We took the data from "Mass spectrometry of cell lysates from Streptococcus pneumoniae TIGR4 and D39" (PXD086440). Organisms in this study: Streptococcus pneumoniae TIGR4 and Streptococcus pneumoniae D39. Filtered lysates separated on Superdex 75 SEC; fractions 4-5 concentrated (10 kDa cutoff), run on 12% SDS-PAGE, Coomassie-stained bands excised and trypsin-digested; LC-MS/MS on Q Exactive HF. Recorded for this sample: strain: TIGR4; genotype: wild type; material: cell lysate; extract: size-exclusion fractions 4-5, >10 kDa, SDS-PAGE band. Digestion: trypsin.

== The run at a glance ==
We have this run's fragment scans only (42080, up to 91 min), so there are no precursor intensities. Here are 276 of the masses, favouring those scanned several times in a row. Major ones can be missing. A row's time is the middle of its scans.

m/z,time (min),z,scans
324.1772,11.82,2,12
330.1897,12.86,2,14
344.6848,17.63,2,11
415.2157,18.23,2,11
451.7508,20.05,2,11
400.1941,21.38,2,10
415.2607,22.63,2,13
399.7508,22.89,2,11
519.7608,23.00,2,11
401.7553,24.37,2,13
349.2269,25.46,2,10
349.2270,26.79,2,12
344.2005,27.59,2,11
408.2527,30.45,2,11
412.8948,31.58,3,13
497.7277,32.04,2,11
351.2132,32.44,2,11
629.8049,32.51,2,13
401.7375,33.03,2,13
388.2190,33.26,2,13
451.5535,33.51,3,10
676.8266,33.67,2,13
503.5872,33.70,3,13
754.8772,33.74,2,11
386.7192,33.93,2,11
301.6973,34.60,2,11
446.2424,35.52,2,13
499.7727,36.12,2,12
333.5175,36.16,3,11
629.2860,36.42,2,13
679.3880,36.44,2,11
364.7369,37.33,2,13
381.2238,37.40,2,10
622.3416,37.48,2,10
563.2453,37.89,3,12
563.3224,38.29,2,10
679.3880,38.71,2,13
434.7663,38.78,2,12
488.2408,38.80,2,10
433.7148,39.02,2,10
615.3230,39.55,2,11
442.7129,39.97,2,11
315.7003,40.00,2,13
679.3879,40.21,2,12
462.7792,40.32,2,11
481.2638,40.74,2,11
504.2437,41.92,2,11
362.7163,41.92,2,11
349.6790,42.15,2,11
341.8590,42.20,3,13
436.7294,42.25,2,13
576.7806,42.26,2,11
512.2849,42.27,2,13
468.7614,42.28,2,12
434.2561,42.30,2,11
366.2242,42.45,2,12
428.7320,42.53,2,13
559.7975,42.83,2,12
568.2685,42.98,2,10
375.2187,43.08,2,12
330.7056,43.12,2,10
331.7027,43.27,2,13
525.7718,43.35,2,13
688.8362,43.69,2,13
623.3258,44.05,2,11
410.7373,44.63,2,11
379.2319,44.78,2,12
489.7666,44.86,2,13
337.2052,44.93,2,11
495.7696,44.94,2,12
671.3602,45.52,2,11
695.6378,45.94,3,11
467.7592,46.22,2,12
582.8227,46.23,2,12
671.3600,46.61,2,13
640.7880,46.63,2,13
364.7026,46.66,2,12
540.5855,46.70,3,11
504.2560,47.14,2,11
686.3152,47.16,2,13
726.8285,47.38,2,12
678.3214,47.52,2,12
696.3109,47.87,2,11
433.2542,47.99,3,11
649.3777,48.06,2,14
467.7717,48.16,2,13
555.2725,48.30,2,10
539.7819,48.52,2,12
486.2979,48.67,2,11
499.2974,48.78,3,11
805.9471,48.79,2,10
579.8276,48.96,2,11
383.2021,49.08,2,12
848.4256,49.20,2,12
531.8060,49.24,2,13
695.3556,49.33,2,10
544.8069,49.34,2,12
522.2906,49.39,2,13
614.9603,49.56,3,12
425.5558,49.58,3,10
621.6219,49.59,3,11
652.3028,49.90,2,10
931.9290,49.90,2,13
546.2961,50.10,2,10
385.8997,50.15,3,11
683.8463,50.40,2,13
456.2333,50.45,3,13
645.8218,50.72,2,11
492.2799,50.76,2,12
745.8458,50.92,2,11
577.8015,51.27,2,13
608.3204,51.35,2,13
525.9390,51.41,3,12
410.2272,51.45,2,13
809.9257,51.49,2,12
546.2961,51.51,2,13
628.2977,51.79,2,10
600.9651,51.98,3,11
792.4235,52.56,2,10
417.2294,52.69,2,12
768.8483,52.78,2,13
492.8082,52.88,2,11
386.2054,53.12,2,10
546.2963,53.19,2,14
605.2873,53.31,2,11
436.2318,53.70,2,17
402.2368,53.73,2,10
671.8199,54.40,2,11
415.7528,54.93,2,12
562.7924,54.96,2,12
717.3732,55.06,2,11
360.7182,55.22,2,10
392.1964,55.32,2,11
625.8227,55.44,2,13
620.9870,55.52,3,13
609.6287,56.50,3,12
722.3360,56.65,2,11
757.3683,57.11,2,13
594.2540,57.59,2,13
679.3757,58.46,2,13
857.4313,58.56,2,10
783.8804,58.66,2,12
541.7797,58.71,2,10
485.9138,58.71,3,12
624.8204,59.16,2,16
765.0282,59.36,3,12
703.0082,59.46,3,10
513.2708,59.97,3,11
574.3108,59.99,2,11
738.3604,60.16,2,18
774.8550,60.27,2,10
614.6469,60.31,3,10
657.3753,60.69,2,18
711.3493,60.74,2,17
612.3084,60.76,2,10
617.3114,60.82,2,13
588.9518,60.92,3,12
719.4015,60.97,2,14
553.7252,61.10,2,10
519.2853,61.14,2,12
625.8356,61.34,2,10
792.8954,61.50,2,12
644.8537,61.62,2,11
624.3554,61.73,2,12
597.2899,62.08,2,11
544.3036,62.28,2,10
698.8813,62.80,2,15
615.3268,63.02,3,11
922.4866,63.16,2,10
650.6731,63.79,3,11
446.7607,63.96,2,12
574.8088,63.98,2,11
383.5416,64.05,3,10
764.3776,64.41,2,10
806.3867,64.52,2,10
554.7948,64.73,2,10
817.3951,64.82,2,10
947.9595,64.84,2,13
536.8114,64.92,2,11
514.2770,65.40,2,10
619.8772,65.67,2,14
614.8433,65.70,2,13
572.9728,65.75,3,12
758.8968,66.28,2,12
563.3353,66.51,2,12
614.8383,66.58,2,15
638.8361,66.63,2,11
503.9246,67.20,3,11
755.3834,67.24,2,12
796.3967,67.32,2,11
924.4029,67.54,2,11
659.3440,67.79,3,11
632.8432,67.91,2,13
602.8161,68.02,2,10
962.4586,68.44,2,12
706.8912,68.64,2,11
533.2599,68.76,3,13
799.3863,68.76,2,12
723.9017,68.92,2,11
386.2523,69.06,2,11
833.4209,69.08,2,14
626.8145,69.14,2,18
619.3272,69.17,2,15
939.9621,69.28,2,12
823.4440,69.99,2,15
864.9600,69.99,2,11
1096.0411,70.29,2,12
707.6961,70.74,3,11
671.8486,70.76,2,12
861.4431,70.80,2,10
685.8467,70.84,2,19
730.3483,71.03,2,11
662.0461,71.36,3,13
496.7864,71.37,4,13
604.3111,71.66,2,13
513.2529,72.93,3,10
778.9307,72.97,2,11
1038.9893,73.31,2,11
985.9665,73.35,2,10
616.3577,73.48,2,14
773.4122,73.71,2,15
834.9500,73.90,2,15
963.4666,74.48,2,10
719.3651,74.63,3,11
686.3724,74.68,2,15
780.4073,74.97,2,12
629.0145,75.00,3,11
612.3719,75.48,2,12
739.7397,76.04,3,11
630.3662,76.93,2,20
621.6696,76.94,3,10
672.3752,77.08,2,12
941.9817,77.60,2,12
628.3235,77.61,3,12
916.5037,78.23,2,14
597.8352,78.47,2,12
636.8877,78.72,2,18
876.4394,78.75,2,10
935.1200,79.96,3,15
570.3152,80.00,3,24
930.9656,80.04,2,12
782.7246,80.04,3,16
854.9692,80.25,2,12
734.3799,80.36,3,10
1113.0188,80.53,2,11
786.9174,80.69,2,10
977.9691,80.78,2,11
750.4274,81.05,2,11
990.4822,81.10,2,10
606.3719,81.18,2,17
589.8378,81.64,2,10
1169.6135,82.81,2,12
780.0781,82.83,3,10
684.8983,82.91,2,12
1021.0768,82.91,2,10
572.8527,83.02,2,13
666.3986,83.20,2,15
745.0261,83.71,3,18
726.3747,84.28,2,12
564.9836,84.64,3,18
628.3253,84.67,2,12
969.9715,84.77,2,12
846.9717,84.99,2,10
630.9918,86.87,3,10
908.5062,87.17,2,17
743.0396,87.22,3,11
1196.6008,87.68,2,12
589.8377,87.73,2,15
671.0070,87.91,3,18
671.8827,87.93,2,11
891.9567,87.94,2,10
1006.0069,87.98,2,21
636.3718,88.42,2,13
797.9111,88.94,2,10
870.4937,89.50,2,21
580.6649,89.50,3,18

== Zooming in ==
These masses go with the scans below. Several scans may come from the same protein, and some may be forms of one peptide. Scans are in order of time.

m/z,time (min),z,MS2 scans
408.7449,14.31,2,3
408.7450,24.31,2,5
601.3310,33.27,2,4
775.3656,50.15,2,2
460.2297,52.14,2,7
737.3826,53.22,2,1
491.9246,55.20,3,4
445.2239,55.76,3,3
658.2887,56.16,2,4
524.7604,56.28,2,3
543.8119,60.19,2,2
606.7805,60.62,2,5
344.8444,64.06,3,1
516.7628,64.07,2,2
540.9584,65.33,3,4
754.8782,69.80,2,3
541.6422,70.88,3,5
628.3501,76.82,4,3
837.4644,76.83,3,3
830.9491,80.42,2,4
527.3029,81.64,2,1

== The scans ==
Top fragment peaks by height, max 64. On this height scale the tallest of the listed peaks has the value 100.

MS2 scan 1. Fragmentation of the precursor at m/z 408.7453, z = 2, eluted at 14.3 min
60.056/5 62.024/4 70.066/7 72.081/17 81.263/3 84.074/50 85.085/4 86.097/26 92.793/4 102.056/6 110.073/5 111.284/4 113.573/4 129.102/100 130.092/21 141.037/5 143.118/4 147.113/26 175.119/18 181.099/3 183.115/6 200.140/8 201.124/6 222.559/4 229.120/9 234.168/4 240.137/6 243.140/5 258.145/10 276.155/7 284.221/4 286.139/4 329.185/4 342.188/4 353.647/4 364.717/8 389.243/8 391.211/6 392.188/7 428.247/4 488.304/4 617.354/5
Peak identities: y1 +K 147.113 | y2 +E 276.155 | y3 +L 389.243 | y4 +V 488.304 | y5 +E 617.354 | b2 +AK 200.140 | b3 +E 329.185 | b4 +V 428.247 | y1-H2O 129.102 | y2-H2O 258.145 | y6-NH3²⁺ 364.717 | b2-NH3 183.115 | V immonium 72.081 | L/I immonium 86.097 | E immonium 102.056
Leading candidate: AKEVLEK, 0.80

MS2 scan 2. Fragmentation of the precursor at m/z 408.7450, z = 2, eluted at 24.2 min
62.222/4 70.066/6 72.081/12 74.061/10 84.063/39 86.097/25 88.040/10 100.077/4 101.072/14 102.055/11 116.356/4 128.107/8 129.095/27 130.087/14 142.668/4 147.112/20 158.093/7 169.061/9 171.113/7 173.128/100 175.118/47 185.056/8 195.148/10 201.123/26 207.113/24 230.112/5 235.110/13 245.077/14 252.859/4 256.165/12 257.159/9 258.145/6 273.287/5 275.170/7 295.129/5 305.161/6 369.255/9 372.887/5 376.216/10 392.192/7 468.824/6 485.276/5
Peak identities: y1 +K 147.112 | b2 +TV 201.123 | b3 +G 258.145 | y1-NH3 130.087 | a1 74.061 | a2 173.128 | V immonium 72.081 | L/I immonium 86.097 | E immonium 102.055
Leading candidate: TVGAVIEK, 0.70

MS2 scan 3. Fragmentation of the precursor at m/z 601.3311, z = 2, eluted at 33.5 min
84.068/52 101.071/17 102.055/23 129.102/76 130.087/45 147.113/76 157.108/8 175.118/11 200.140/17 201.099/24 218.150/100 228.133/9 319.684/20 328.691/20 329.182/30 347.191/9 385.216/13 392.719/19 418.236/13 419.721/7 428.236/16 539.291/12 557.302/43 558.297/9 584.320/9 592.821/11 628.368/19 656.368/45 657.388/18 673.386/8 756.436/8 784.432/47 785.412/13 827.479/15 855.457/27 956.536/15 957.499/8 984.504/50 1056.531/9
Peak identities: none made
Leading candidate: not identified

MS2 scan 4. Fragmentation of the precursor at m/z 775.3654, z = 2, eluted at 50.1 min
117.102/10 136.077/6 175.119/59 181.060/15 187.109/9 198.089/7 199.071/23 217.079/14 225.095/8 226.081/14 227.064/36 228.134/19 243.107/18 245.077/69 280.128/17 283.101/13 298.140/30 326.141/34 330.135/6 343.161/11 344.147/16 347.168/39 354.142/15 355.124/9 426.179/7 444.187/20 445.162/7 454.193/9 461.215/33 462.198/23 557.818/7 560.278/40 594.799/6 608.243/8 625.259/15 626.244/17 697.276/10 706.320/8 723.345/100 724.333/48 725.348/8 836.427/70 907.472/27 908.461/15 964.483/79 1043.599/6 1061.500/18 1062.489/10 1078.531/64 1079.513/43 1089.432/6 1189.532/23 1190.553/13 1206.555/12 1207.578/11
Peak identities: y1 +R 175.119 | y3 +GD 347.168 | y4 +N 461.215 | y5 +V 560.278 | y6 +Y 723.345 | y7 +I 836.427 | y8 +A 907.472 | y9 +G 964.483 | y10 +N 1078.531 | b2 +ED 245.077 | b3 +V 344.147 | y4-NH3 444.187 | y6-NH3 706.320 | y10-NH3 1061.500 | y11-H2O²⁺ 594.799 | b2-H2O 227.064 | b3-H2O 326.141 | b4-H2O 454.193 | b6-H2O 625.259 | b6-NH3 626.244 | b7-NH3 697.276 | a2 217.079 | VQ internal 228.134 | QN internal 243.107 | DVQ internal 343.161 | Y immonium 136.077
Leading candidate: EDVQNGAIYVNGDR, 0.99

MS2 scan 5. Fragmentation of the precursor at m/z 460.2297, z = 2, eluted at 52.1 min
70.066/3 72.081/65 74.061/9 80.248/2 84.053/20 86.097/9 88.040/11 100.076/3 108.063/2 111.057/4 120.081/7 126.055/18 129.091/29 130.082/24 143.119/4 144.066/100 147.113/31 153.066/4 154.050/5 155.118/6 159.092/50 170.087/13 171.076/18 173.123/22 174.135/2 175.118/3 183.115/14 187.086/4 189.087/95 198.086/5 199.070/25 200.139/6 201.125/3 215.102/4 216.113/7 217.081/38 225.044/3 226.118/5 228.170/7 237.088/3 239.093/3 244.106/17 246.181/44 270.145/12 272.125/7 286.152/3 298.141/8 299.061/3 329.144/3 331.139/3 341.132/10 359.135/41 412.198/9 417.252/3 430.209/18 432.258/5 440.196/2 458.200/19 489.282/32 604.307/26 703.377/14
Peak identities: y1 +K 147.113 | y2 +V 246.181 | y3 +W 432.258 | y4 +G 489.282 | y5 +D 604.307 | y6 +V 703.377 | b2 +DT 217.081 | y2-H2O 228.170 | b2-H2O 199.070 | b3-H2O 298.141 | a1 88.040 | a2 189.087 | TV internal 201.125 | VD internal 215.102 | GW-CO internal 216.113 | GW internal 244.106 | VDG internal 272.125 | DGW internal 359.135 | VDGW internal 458.200 | V immonium 72.081 | T immonium 74.061 | W immonium 159.092
Leading candidate: DTVDGWVK, 0.99

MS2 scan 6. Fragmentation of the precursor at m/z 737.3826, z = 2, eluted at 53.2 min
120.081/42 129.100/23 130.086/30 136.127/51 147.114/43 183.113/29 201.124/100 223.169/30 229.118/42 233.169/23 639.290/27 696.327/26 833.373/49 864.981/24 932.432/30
Peak identities: y1 +K 147.114 | y5 639.290 | y6 +G 696.327 | y7 +H 833.373 | y8 +V 932.432 | b2 +EV 229.118 | y1-H2O 129.100 | y1-NH3 130.086 | a2 201.124
Leading candidate: EVVTLVHGEEAYK, 0.99

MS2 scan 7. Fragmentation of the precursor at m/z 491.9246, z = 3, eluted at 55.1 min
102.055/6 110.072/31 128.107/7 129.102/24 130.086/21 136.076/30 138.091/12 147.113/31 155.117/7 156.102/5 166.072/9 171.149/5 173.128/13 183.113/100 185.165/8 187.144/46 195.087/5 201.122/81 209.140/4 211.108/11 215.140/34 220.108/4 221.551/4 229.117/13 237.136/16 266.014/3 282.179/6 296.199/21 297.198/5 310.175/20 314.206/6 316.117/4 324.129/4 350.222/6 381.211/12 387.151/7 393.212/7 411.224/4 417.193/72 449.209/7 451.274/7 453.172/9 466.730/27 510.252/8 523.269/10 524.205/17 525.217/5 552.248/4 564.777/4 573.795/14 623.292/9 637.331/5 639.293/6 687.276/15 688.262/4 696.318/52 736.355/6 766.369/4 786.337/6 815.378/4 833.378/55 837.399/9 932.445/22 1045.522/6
The same neutral mass as scan 6, at another charge, but 2 min later. Shared peaks include that scan's b2, y1, y5, y6, y7 and y8.
Peak identities: y1 +K 147.113 | y2 +Y 310.175 | y3 +A 381.211 | y4 +E 510.252 | y5 +E 639.293 | y6 +G 696.318 | y7 +H 833.378 | y7²⁺ 417.193 | y8 +V 932.445 | y8²⁺ 466.730 | y9 +L 1045.522 | y9²⁺ 523.269 | y10²⁺ +T 573.795 | b2 +EV 229.117 | y1-H2O 129.102 | y1-NH3 130.086 | y7-H2O 815.378 | y10-H2O²⁺ 564.777 | b2-H2O 211.108 | b4-H2O 411.224 | a1 102.055 | a2 201.122 | TL-CO internal 187.144 | HG internal 195.087 | VH-CO internal 209.140 | TL internal 215.140 | VH internal 237.136 | VTL internal 314.206 | HGE internal 324.129 | GEEA internal 387.151 | HGEE internal 453.172 | H immonium 110.072 | Y immonium 136.076
Leading candidate: EVVTLVHGEEAYK, 0.99

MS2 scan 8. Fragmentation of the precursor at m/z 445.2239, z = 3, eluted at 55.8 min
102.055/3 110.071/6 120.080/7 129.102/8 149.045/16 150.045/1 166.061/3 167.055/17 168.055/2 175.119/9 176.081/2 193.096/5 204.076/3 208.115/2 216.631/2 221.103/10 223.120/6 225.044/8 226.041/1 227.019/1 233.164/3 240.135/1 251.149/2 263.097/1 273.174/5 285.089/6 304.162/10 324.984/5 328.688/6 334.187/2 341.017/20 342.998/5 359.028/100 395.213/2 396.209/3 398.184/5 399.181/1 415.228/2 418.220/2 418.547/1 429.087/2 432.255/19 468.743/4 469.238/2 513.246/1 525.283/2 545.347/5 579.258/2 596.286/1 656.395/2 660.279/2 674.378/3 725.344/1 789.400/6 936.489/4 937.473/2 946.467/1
Peak identities: y1 +R 175.119 | y2 +E 304.162 | y3 +K 432.255 | y3²⁺ 216.631 | y4 +L 545.347 | y4²⁺ 273.174 | y5 +E 674.378 | y6 +D 789.400 | y6²⁺ 395.213 | y7 +F 936.489 | y7²⁺ 468.743 | y8²⁺ +I 525.283 | y9³⁺ +H 396.209 | b3 +M(+15.99)HI 398.184 | b5 +FD 660.279 | y3-NH3 415.228 | y3-NH3²⁺ 208.115 | y5-H2O²⁺ 328.688 | b2-CH4SO 221.103 | b3-CH4SO 334.187 | b5-CH4SO 596.286 | HIFD internal 513.246 | E immonium 102.055 | H immonium 110.071 | F immonium 120.080
Leading candidate: M(+15.99)HIFDELKER, 0.99

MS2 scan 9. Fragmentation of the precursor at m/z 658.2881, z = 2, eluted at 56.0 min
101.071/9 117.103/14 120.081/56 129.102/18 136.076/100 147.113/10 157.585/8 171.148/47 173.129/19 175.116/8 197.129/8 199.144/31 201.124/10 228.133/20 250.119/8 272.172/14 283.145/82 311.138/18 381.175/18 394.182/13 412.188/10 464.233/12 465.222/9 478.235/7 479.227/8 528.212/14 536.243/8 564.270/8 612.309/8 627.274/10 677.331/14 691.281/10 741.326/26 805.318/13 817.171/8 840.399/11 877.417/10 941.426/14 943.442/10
Peak identities: y1 +K 147.113 | y3 +M(+15.99)S 381.175 | y4 +M(+15.99) 528.212 | y5 +Y 691.281 | y6 +N 805.318 | b2 +YF 311.138 | b3 +T 412.188 | y1-H2O 129.102 | y5-CH4SO 627.274 | b3-H2O 394.182 | a2 283.145 | TV-CO internal 173.129 | TV internal 201.124 | F immonium 120.081 | Y immonium 136.076
Leading candidate: YFTVNYM(+15.99)M(+15.99)SK, 0.99

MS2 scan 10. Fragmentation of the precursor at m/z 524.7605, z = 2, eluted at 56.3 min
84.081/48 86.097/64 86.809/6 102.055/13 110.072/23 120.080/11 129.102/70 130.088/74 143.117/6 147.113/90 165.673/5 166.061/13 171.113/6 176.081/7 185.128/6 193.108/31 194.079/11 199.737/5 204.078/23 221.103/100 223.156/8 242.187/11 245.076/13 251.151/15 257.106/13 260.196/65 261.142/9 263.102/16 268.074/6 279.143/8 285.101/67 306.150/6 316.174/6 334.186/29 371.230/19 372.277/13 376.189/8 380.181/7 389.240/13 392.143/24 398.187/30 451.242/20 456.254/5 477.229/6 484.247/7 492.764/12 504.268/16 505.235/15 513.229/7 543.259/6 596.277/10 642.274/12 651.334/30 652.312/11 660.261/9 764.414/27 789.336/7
Compared with scan 8, this peptide measures about 285.14 Da lighter. Shared peaks include scan 8's b3. Shifted by that mass: that scan's y3 to 147.113 (y1 here), y4 to 260.196 (y2 here), y5 to 389.240 (y3 here), y6 to 504.268 (y4 here), y7 to 651.334 (y5 here).
Peak identities: y1 +K 147.113 | y2 +L 260.196 | y3 +E 389.240 | y4 +D 504.268 | y5 +F 651.334 | y6 +I 764.414 | y7²⁺ +H 451.242 | b2 +M(+15.99)H 285.101 | b3 +I 398.187 | b6 +FDE 789.336 | y1-H2O 129.102 | y1-NH3 130.088 | y2-H2O 242.187 | y3-H2O 371.230 | b2-CH4SO 221.103 | b3-CH4SO 334.186 | b3-H2O 380.181 | b5-H2O 642.274 | a2 257.106 | precursor-CH4SO²⁺ 492.764 | HI-CO internal 223.156 | DE internal 245.076 | HI internal 251.151 | FD internal 263.102 | IFD internal 376.189 | FDE internal 392.143 | K-NH3 immonium 84.081 | L/I immonium 86.097 | E immonium 102.055 | H immonium 110.072 | F immonium 120.080
Leading candidate: M(+15.99)HIFDELK, 0.99

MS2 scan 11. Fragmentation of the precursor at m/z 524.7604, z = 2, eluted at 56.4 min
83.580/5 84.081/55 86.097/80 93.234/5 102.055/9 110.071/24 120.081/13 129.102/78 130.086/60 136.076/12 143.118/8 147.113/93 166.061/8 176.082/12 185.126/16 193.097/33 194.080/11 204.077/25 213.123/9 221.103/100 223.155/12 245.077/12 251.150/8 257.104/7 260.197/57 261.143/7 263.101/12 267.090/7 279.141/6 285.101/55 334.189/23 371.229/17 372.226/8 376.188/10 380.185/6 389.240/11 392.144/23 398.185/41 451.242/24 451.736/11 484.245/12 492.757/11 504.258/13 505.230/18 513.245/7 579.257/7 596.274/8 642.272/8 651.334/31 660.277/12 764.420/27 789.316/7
Same precursor as scan 10 and at about the same time. Recurring here: that scan's b2, b3, y1, y2, y3, y5, y6 and y7²⁺.
Peak identities: y1 +K 147.113 | y2 +L 260.197 | y3 +E 389.240 | y5 +FD 651.334 | y6 +I 764.420 | y7²⁺ +H 451.242 | b2 +M(+15.99)H 285.101 | b3 +I 398.185 | b5 +FD 660.277 | b6 +E 789.316 | y1-H2O 129.102 | y1-NH3 130.086 | y3-H2O 371.229 | b2-CH4SO 221.103 | b2-H2O 267.090 | b3-CH4SO 334.189 | b5-H2O 642.272 | a2 257.104 | precursor-CH4SO²⁺ 492.757 | HI-CO internal 223.155 | DE internal 245.077 | HI internal 251.150 | FD internal 263.101 | IFD internal 376.188 | FDE internal 392.144 | IFDE internal 505.230 | HIFD internal 513.245 | K-NH3 immonium 84.081 | L/I immonium 86.097 | E immonium 102.055 | H immonium 110.071 | F immonium 120.081
Leading candidate: M(+15.99)HIFDELK, 0.99

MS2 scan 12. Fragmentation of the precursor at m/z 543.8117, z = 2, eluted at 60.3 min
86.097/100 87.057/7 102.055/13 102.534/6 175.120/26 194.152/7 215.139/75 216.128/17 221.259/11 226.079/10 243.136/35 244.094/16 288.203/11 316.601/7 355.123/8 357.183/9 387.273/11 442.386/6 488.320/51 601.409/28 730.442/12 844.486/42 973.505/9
Peak identities: y1 +R 175.120 | y2 +I 288.203 | y3 +V 387.273 | y4 +T 488.320 | y5 +L 601.409 | y6 +E 730.442 | y7 +N 844.486 | b2 +LE 243.136 | b3 +N 357.183 | a2 215.139 | EN internal 244.094 | L/I immonium 86.097 | N immonium 87.057 | E immonium 102.055
Leading candidate: LENELTVIR, 0.99

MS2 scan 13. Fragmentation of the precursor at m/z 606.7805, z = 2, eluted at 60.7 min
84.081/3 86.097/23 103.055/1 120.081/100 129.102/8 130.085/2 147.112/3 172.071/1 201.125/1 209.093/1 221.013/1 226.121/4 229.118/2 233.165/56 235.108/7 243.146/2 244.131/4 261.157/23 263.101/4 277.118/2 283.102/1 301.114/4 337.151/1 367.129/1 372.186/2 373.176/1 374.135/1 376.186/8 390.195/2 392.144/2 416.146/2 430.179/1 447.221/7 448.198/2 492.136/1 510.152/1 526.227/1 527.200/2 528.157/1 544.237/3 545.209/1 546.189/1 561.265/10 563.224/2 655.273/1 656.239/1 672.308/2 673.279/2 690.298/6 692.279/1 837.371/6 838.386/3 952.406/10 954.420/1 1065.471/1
Peak identities: y1 +K 147.112 | y3 +EN 390.195 | y4 +G 447.221 | y5 +N 561.265 | y6 +E 690.298 | y7 +F 837.371 | y9 +LD 1065.471 | b2 +FL 261.157 | b3 +D 376.186 | b8 952.406 | y1-H2O 129.102 | y1-NH3 130.085 | y2-NH3 244.131 | y3-H2O 372.186 | y3-NH3 373.176 | y5-NH3 544.237 | y6-NH3 673.279 | b2-H2O 243.146 | a2 233.165 | NG internal 172.071 | LD internal 229.118 | DF-CO internal 235.108 | DF internal 263.101 | FE internal 277.118 | ENG-H2O internal 283.102 | ENG internal 301.114 | DFE-H2O internal 374.135 | DFE internal 392.144 | K-NH3 immonium 84.081 | L/I immonium 86.097 | F immonium 120.081
Leading candidate: FLDFENGENK, 0.99

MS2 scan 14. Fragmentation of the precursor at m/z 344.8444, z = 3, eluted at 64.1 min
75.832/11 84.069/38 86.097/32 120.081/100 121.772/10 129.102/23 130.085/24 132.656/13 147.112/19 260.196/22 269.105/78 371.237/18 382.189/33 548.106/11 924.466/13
Relative to scan 11, this peptide measures about 15.99 Da lighter. The peaks in common include scan 11's y1 and y2. Moved by the same mass: that scan's b2 to 269.105, b3 to 382.189.
Peak identities: y1 +K 147.112 | y2 +L 260.196 | b2 +MH 269.105 | b3 +I 382.189 | y1-H2O 129.102 | y1-NH3 130.085 | L/I immonium 86.097 | F immonium 120.081
Leading candidate: MHIFDELK, 0.99

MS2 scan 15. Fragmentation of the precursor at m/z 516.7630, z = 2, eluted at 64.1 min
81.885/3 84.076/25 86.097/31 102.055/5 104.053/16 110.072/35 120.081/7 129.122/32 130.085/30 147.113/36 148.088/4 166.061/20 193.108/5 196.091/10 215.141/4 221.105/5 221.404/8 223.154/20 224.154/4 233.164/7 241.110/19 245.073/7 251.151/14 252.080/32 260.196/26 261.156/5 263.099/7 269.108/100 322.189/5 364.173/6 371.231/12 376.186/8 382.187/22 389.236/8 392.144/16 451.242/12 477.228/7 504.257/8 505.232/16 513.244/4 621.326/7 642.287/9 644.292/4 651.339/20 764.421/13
The same neutral mass as scan 14, in a different charge state and at about the same time. Shared peaks include that scan's b2, b3, y1 and y2.
Peak identities: y1 +K 147.113 | y2 +L 260.196 | y3 +E 389.236 | y4 +D 504.257 | y5 +F 651.339 | y6 +I 764.421 | y7²⁺ +H 451.242 | b2 +MH 269.108 | b3 +I 382.187 | b5 +FD 644.292 | y1-NH3 130.085 | y3-H2O 371.231 | b3-H2O 364.173 | a2 241.110 | HI-CO internal 223.154 | HI internal 251.151 | IFD internal 376.186 | FDE internal 392.144 | IFDE internal 505.232 | HIFD internal 513.244 | L/I immonium 86.097 | E immonium 102.055 | M immonium 104.053 | H immonium 110.072 | F immonium 120.081
Leading candidate: MHIFDELK, 0.99

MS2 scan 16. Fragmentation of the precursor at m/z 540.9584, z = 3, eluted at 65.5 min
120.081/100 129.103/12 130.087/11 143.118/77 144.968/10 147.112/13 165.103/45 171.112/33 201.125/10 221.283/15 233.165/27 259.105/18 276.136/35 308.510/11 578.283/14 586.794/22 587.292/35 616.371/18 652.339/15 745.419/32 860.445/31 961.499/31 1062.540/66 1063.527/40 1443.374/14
Peak identities: y1 +K 147.112 | y5 616.371 | y6 +E 745.419 | y7 +D 860.445 | y8 +T 961.499 | y9 +T 1062.540 | b2 +GL 171.112 | y1-H2O 129.103 | y1-NH3 130.087 | y10-H2O²⁺ 586.794 | y10-NH3²⁺ 587.292 | a2 143.118 | FQ internal 276.136 | F immonium 120.081
Leading candidate: GLIFQTTDEEALRK, 0.99

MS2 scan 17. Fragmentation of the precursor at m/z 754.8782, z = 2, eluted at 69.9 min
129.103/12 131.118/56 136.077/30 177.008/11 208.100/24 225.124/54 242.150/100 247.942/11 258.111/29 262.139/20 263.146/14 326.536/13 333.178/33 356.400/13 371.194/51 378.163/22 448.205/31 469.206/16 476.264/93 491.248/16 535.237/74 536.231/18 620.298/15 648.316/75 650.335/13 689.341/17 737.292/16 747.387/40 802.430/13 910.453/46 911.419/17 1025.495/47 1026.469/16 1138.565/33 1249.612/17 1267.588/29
Peak identities: y2 +DK 262.139 | y3 +A 333.178 | y4 +D 448.205 | y5 +S 535.237 | y6 +L 648.316 | y7 +V 747.387 | y8 +Y 910.453 | y9 +D 1025.495 | y10 +L 1138.565 | y11 +E 1267.588 | b2 +IQ 242.150 | b3 +E 371.194 | y1-H2O 129.103 | y11-H2O 1249.612 | y12-H2O²⁺ 689.341 | b2-NH3 225.124 | QE internal 258.111 | DYV internal 378.163 | LDYV internal 491.248 | Y immonium 136.077
Leading candidate: IQELDYVLSDADK, 0.99

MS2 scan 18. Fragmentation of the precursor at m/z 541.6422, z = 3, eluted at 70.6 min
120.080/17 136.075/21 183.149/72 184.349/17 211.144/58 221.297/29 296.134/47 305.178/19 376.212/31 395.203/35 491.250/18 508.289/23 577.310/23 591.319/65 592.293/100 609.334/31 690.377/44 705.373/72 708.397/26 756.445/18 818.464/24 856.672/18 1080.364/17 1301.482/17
Peak identities: y3 +TGK 305.178 | y4 +A 376.212 | y5 +D 491.250 | y6 +T 592.293 | y7 +I 705.373 | y8 +L 818.464 | b3 +TGH 296.134 | b4 +V 395.203 | b5 +I 508.289 | b6 +T 609.334 | b7 +V 708.397 | b6-H2O 591.319 | PL-CO internal 183.149 | PL internal 211.144
Leading candidate: TGHVITVPLITDATGK, 0.99

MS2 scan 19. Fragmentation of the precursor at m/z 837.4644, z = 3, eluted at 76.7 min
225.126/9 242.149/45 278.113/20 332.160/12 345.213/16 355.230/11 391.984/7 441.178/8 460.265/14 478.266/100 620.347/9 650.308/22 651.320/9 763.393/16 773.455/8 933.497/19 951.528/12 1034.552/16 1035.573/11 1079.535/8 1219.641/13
Peak identities: y4 478.266 | y6 +GD 650.308 | y7 +I 763.393 | y9 +GL 933.497 | y10 +T 1034.552 | y13 +GGA 1219.641 | b2 +LQ 242.149 | b3 +L 355.230 | b6 +AGH 620.347 | b2-NH3 225.126 | PYA internal 332.160
Leading candidate: LQLAGHKPYALVGGATGLIGDPSFK, 0.90

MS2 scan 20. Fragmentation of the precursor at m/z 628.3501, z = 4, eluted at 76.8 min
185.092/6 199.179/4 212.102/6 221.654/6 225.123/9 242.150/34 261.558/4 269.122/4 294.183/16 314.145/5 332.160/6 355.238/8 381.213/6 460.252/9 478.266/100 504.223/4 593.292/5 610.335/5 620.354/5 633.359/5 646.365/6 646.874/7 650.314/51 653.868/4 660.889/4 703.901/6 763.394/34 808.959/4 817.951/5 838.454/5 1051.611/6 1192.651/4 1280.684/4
Same neutral mass as scan 19, at another charge and at about the same time. Recurring here: scan 19's b2, b3, b6, y4, y6 and y7.
Peak identities: y2 +FK 294.183 | y3 +S 381.213 | y4 +P 478.266 | y5 +D 593.292 | y6 +G 650.314 | y7 +I 763.394 | b2 +LQ 242.150 | b3 +L 355.238 | b6 +AGH 620.354 | b17²⁺ 817.951 | y4-H2O 460.252 | b2-NH3 225.123 | b17-H2O²⁺ 808.959 | PS internal 185.092 | PYA internal 332.160
Leading candidate: LQLAGHKPYALVGGATGLIGDPSFK, 0.90

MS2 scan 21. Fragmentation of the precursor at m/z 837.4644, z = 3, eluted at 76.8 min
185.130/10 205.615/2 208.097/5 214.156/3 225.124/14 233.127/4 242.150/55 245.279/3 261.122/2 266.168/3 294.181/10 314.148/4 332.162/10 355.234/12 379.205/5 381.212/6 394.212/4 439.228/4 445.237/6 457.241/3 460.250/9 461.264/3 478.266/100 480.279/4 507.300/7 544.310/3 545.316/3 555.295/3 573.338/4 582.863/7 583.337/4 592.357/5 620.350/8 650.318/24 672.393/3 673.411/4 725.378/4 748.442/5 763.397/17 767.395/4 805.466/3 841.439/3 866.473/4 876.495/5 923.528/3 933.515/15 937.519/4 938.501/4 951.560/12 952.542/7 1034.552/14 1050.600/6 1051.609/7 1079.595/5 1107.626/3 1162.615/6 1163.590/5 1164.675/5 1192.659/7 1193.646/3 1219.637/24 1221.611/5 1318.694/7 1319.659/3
The same precursor as scan 19 and at about the same time. Shared peaks include that scan's b3, b6, y4, y6, y7, y9, y10 and y13.
Peak identities: y2 +FK 294.181 | y3 +S 381.212 | y4 +P 478.266 | y6 +GD 650.318 | y7 +I 763.397 | y8 +L 876.495 | y9 +G 933.515 | y10 +T 1034.552 | y12 +GA 1162.615 | y13 +G 1219.637 | y14 +V 1318.694 | b2 +LQ 242.150 | b3 +L 355.234 | b6 +AGH 620.350 | b7 +K 748.442 | b10 +PYA 1079.595 | y4-H2O 460.250 | y19-NH3²⁺ 937.519 | b2-NH3 225.124 | a2 214.156 | a6 592.357 | a10 1051.609 | LA internal 185.130 | PY-CO internal 233.127 | PY internal 261.122 | PYA internal 332.162 | PYALV internal 544.310
Leading candidate: LQLAGHKPYALVGGATGLIGDPSFK, 0.99

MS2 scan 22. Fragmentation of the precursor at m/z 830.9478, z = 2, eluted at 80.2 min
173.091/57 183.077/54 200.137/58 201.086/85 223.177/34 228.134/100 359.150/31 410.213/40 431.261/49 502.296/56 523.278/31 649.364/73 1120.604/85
Peak identities: y4 431.261 | y5 +A 502.296 | y6 +F 649.364 | y10 1120.604 | b2 +EA 201.086 | b2-H2O 183.077 | b5-H2O 523.278 | a2 173.091 | LN-CO internal 200.137 | LN internal 228.134
Leading candidate: EALNITEQLFAGNIK, 0.90

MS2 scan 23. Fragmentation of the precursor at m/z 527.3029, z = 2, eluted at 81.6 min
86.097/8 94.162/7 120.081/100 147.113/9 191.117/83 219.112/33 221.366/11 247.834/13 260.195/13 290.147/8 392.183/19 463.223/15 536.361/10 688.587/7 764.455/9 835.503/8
Peak identities: y1 +K 147.113 | y2 +L 260.195 | y6 764.455 | y7 +A 835.503 | b2 +AF 219.112 | b3 +A 290.147 | a2 191.117 | LDY internal 392.183 | L/I immonium 86.097 | F immonium 120.081
Leading candidate: AFALDYLLK, 0.99

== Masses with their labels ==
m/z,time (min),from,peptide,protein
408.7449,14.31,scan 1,AKEVLEK (uncertain),-
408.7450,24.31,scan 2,TVGAVIEK (uncertain),"Phage hyaluronidase (A0A4J1ULX0), if the peptide is right"
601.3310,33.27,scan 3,no label,-
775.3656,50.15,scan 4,EDVQNGAIYVNGDR,tyrS
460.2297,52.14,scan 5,DTVDGWVK,tyrS
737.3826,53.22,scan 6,EVVTLVHGEEAYK,tyrS
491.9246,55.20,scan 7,EVVTLVHGEEAYK,tyrS
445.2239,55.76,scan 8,M(+15.99)HIFDELKER,tyrS
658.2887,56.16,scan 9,YFTVNYM(+15.99)M(+15.99)SK,tyrS
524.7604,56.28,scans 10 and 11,M(+15.99)HIFDELK,tyrS
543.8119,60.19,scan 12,LENELTVIR,tyrS
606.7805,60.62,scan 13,FLDFENGENK,tyrS
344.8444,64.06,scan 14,MHIFDELK,tyrS
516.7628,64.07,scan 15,MHIFDELK,tyrS
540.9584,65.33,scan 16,GLIFQTTDEEALRK,tyrS
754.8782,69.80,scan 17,IQELDYVLSDADK,tyrS
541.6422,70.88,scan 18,TGHVITVPLITDATGK,tyrS
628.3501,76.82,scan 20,LQLAGHKPYALVGGATGLIGDPSFK,tyrS
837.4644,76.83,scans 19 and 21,LQLAGHKPYALVGGATGLIGDPSFK,tyrS
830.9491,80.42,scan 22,EALNITEQLFAGNIK,tyrS
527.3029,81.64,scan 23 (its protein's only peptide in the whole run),AFALDYLLK,Cof family protein (A0A0H2ZP83) (rests on one peptide)

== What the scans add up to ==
- Scans 4, 5, 6, 7, 8, 9, 10, 11, 12, 13, 14, 15, 16, 17, 18, 19, 20, 21 and 22: 13 peptides of Tyrosine--tRNA ligase (tyrS, Q04I74). These scans cover residues 1-24, 58-82, 92-99, 108-117, 142-151, 213-228, 300-327 and 372-407 of its 418 residues.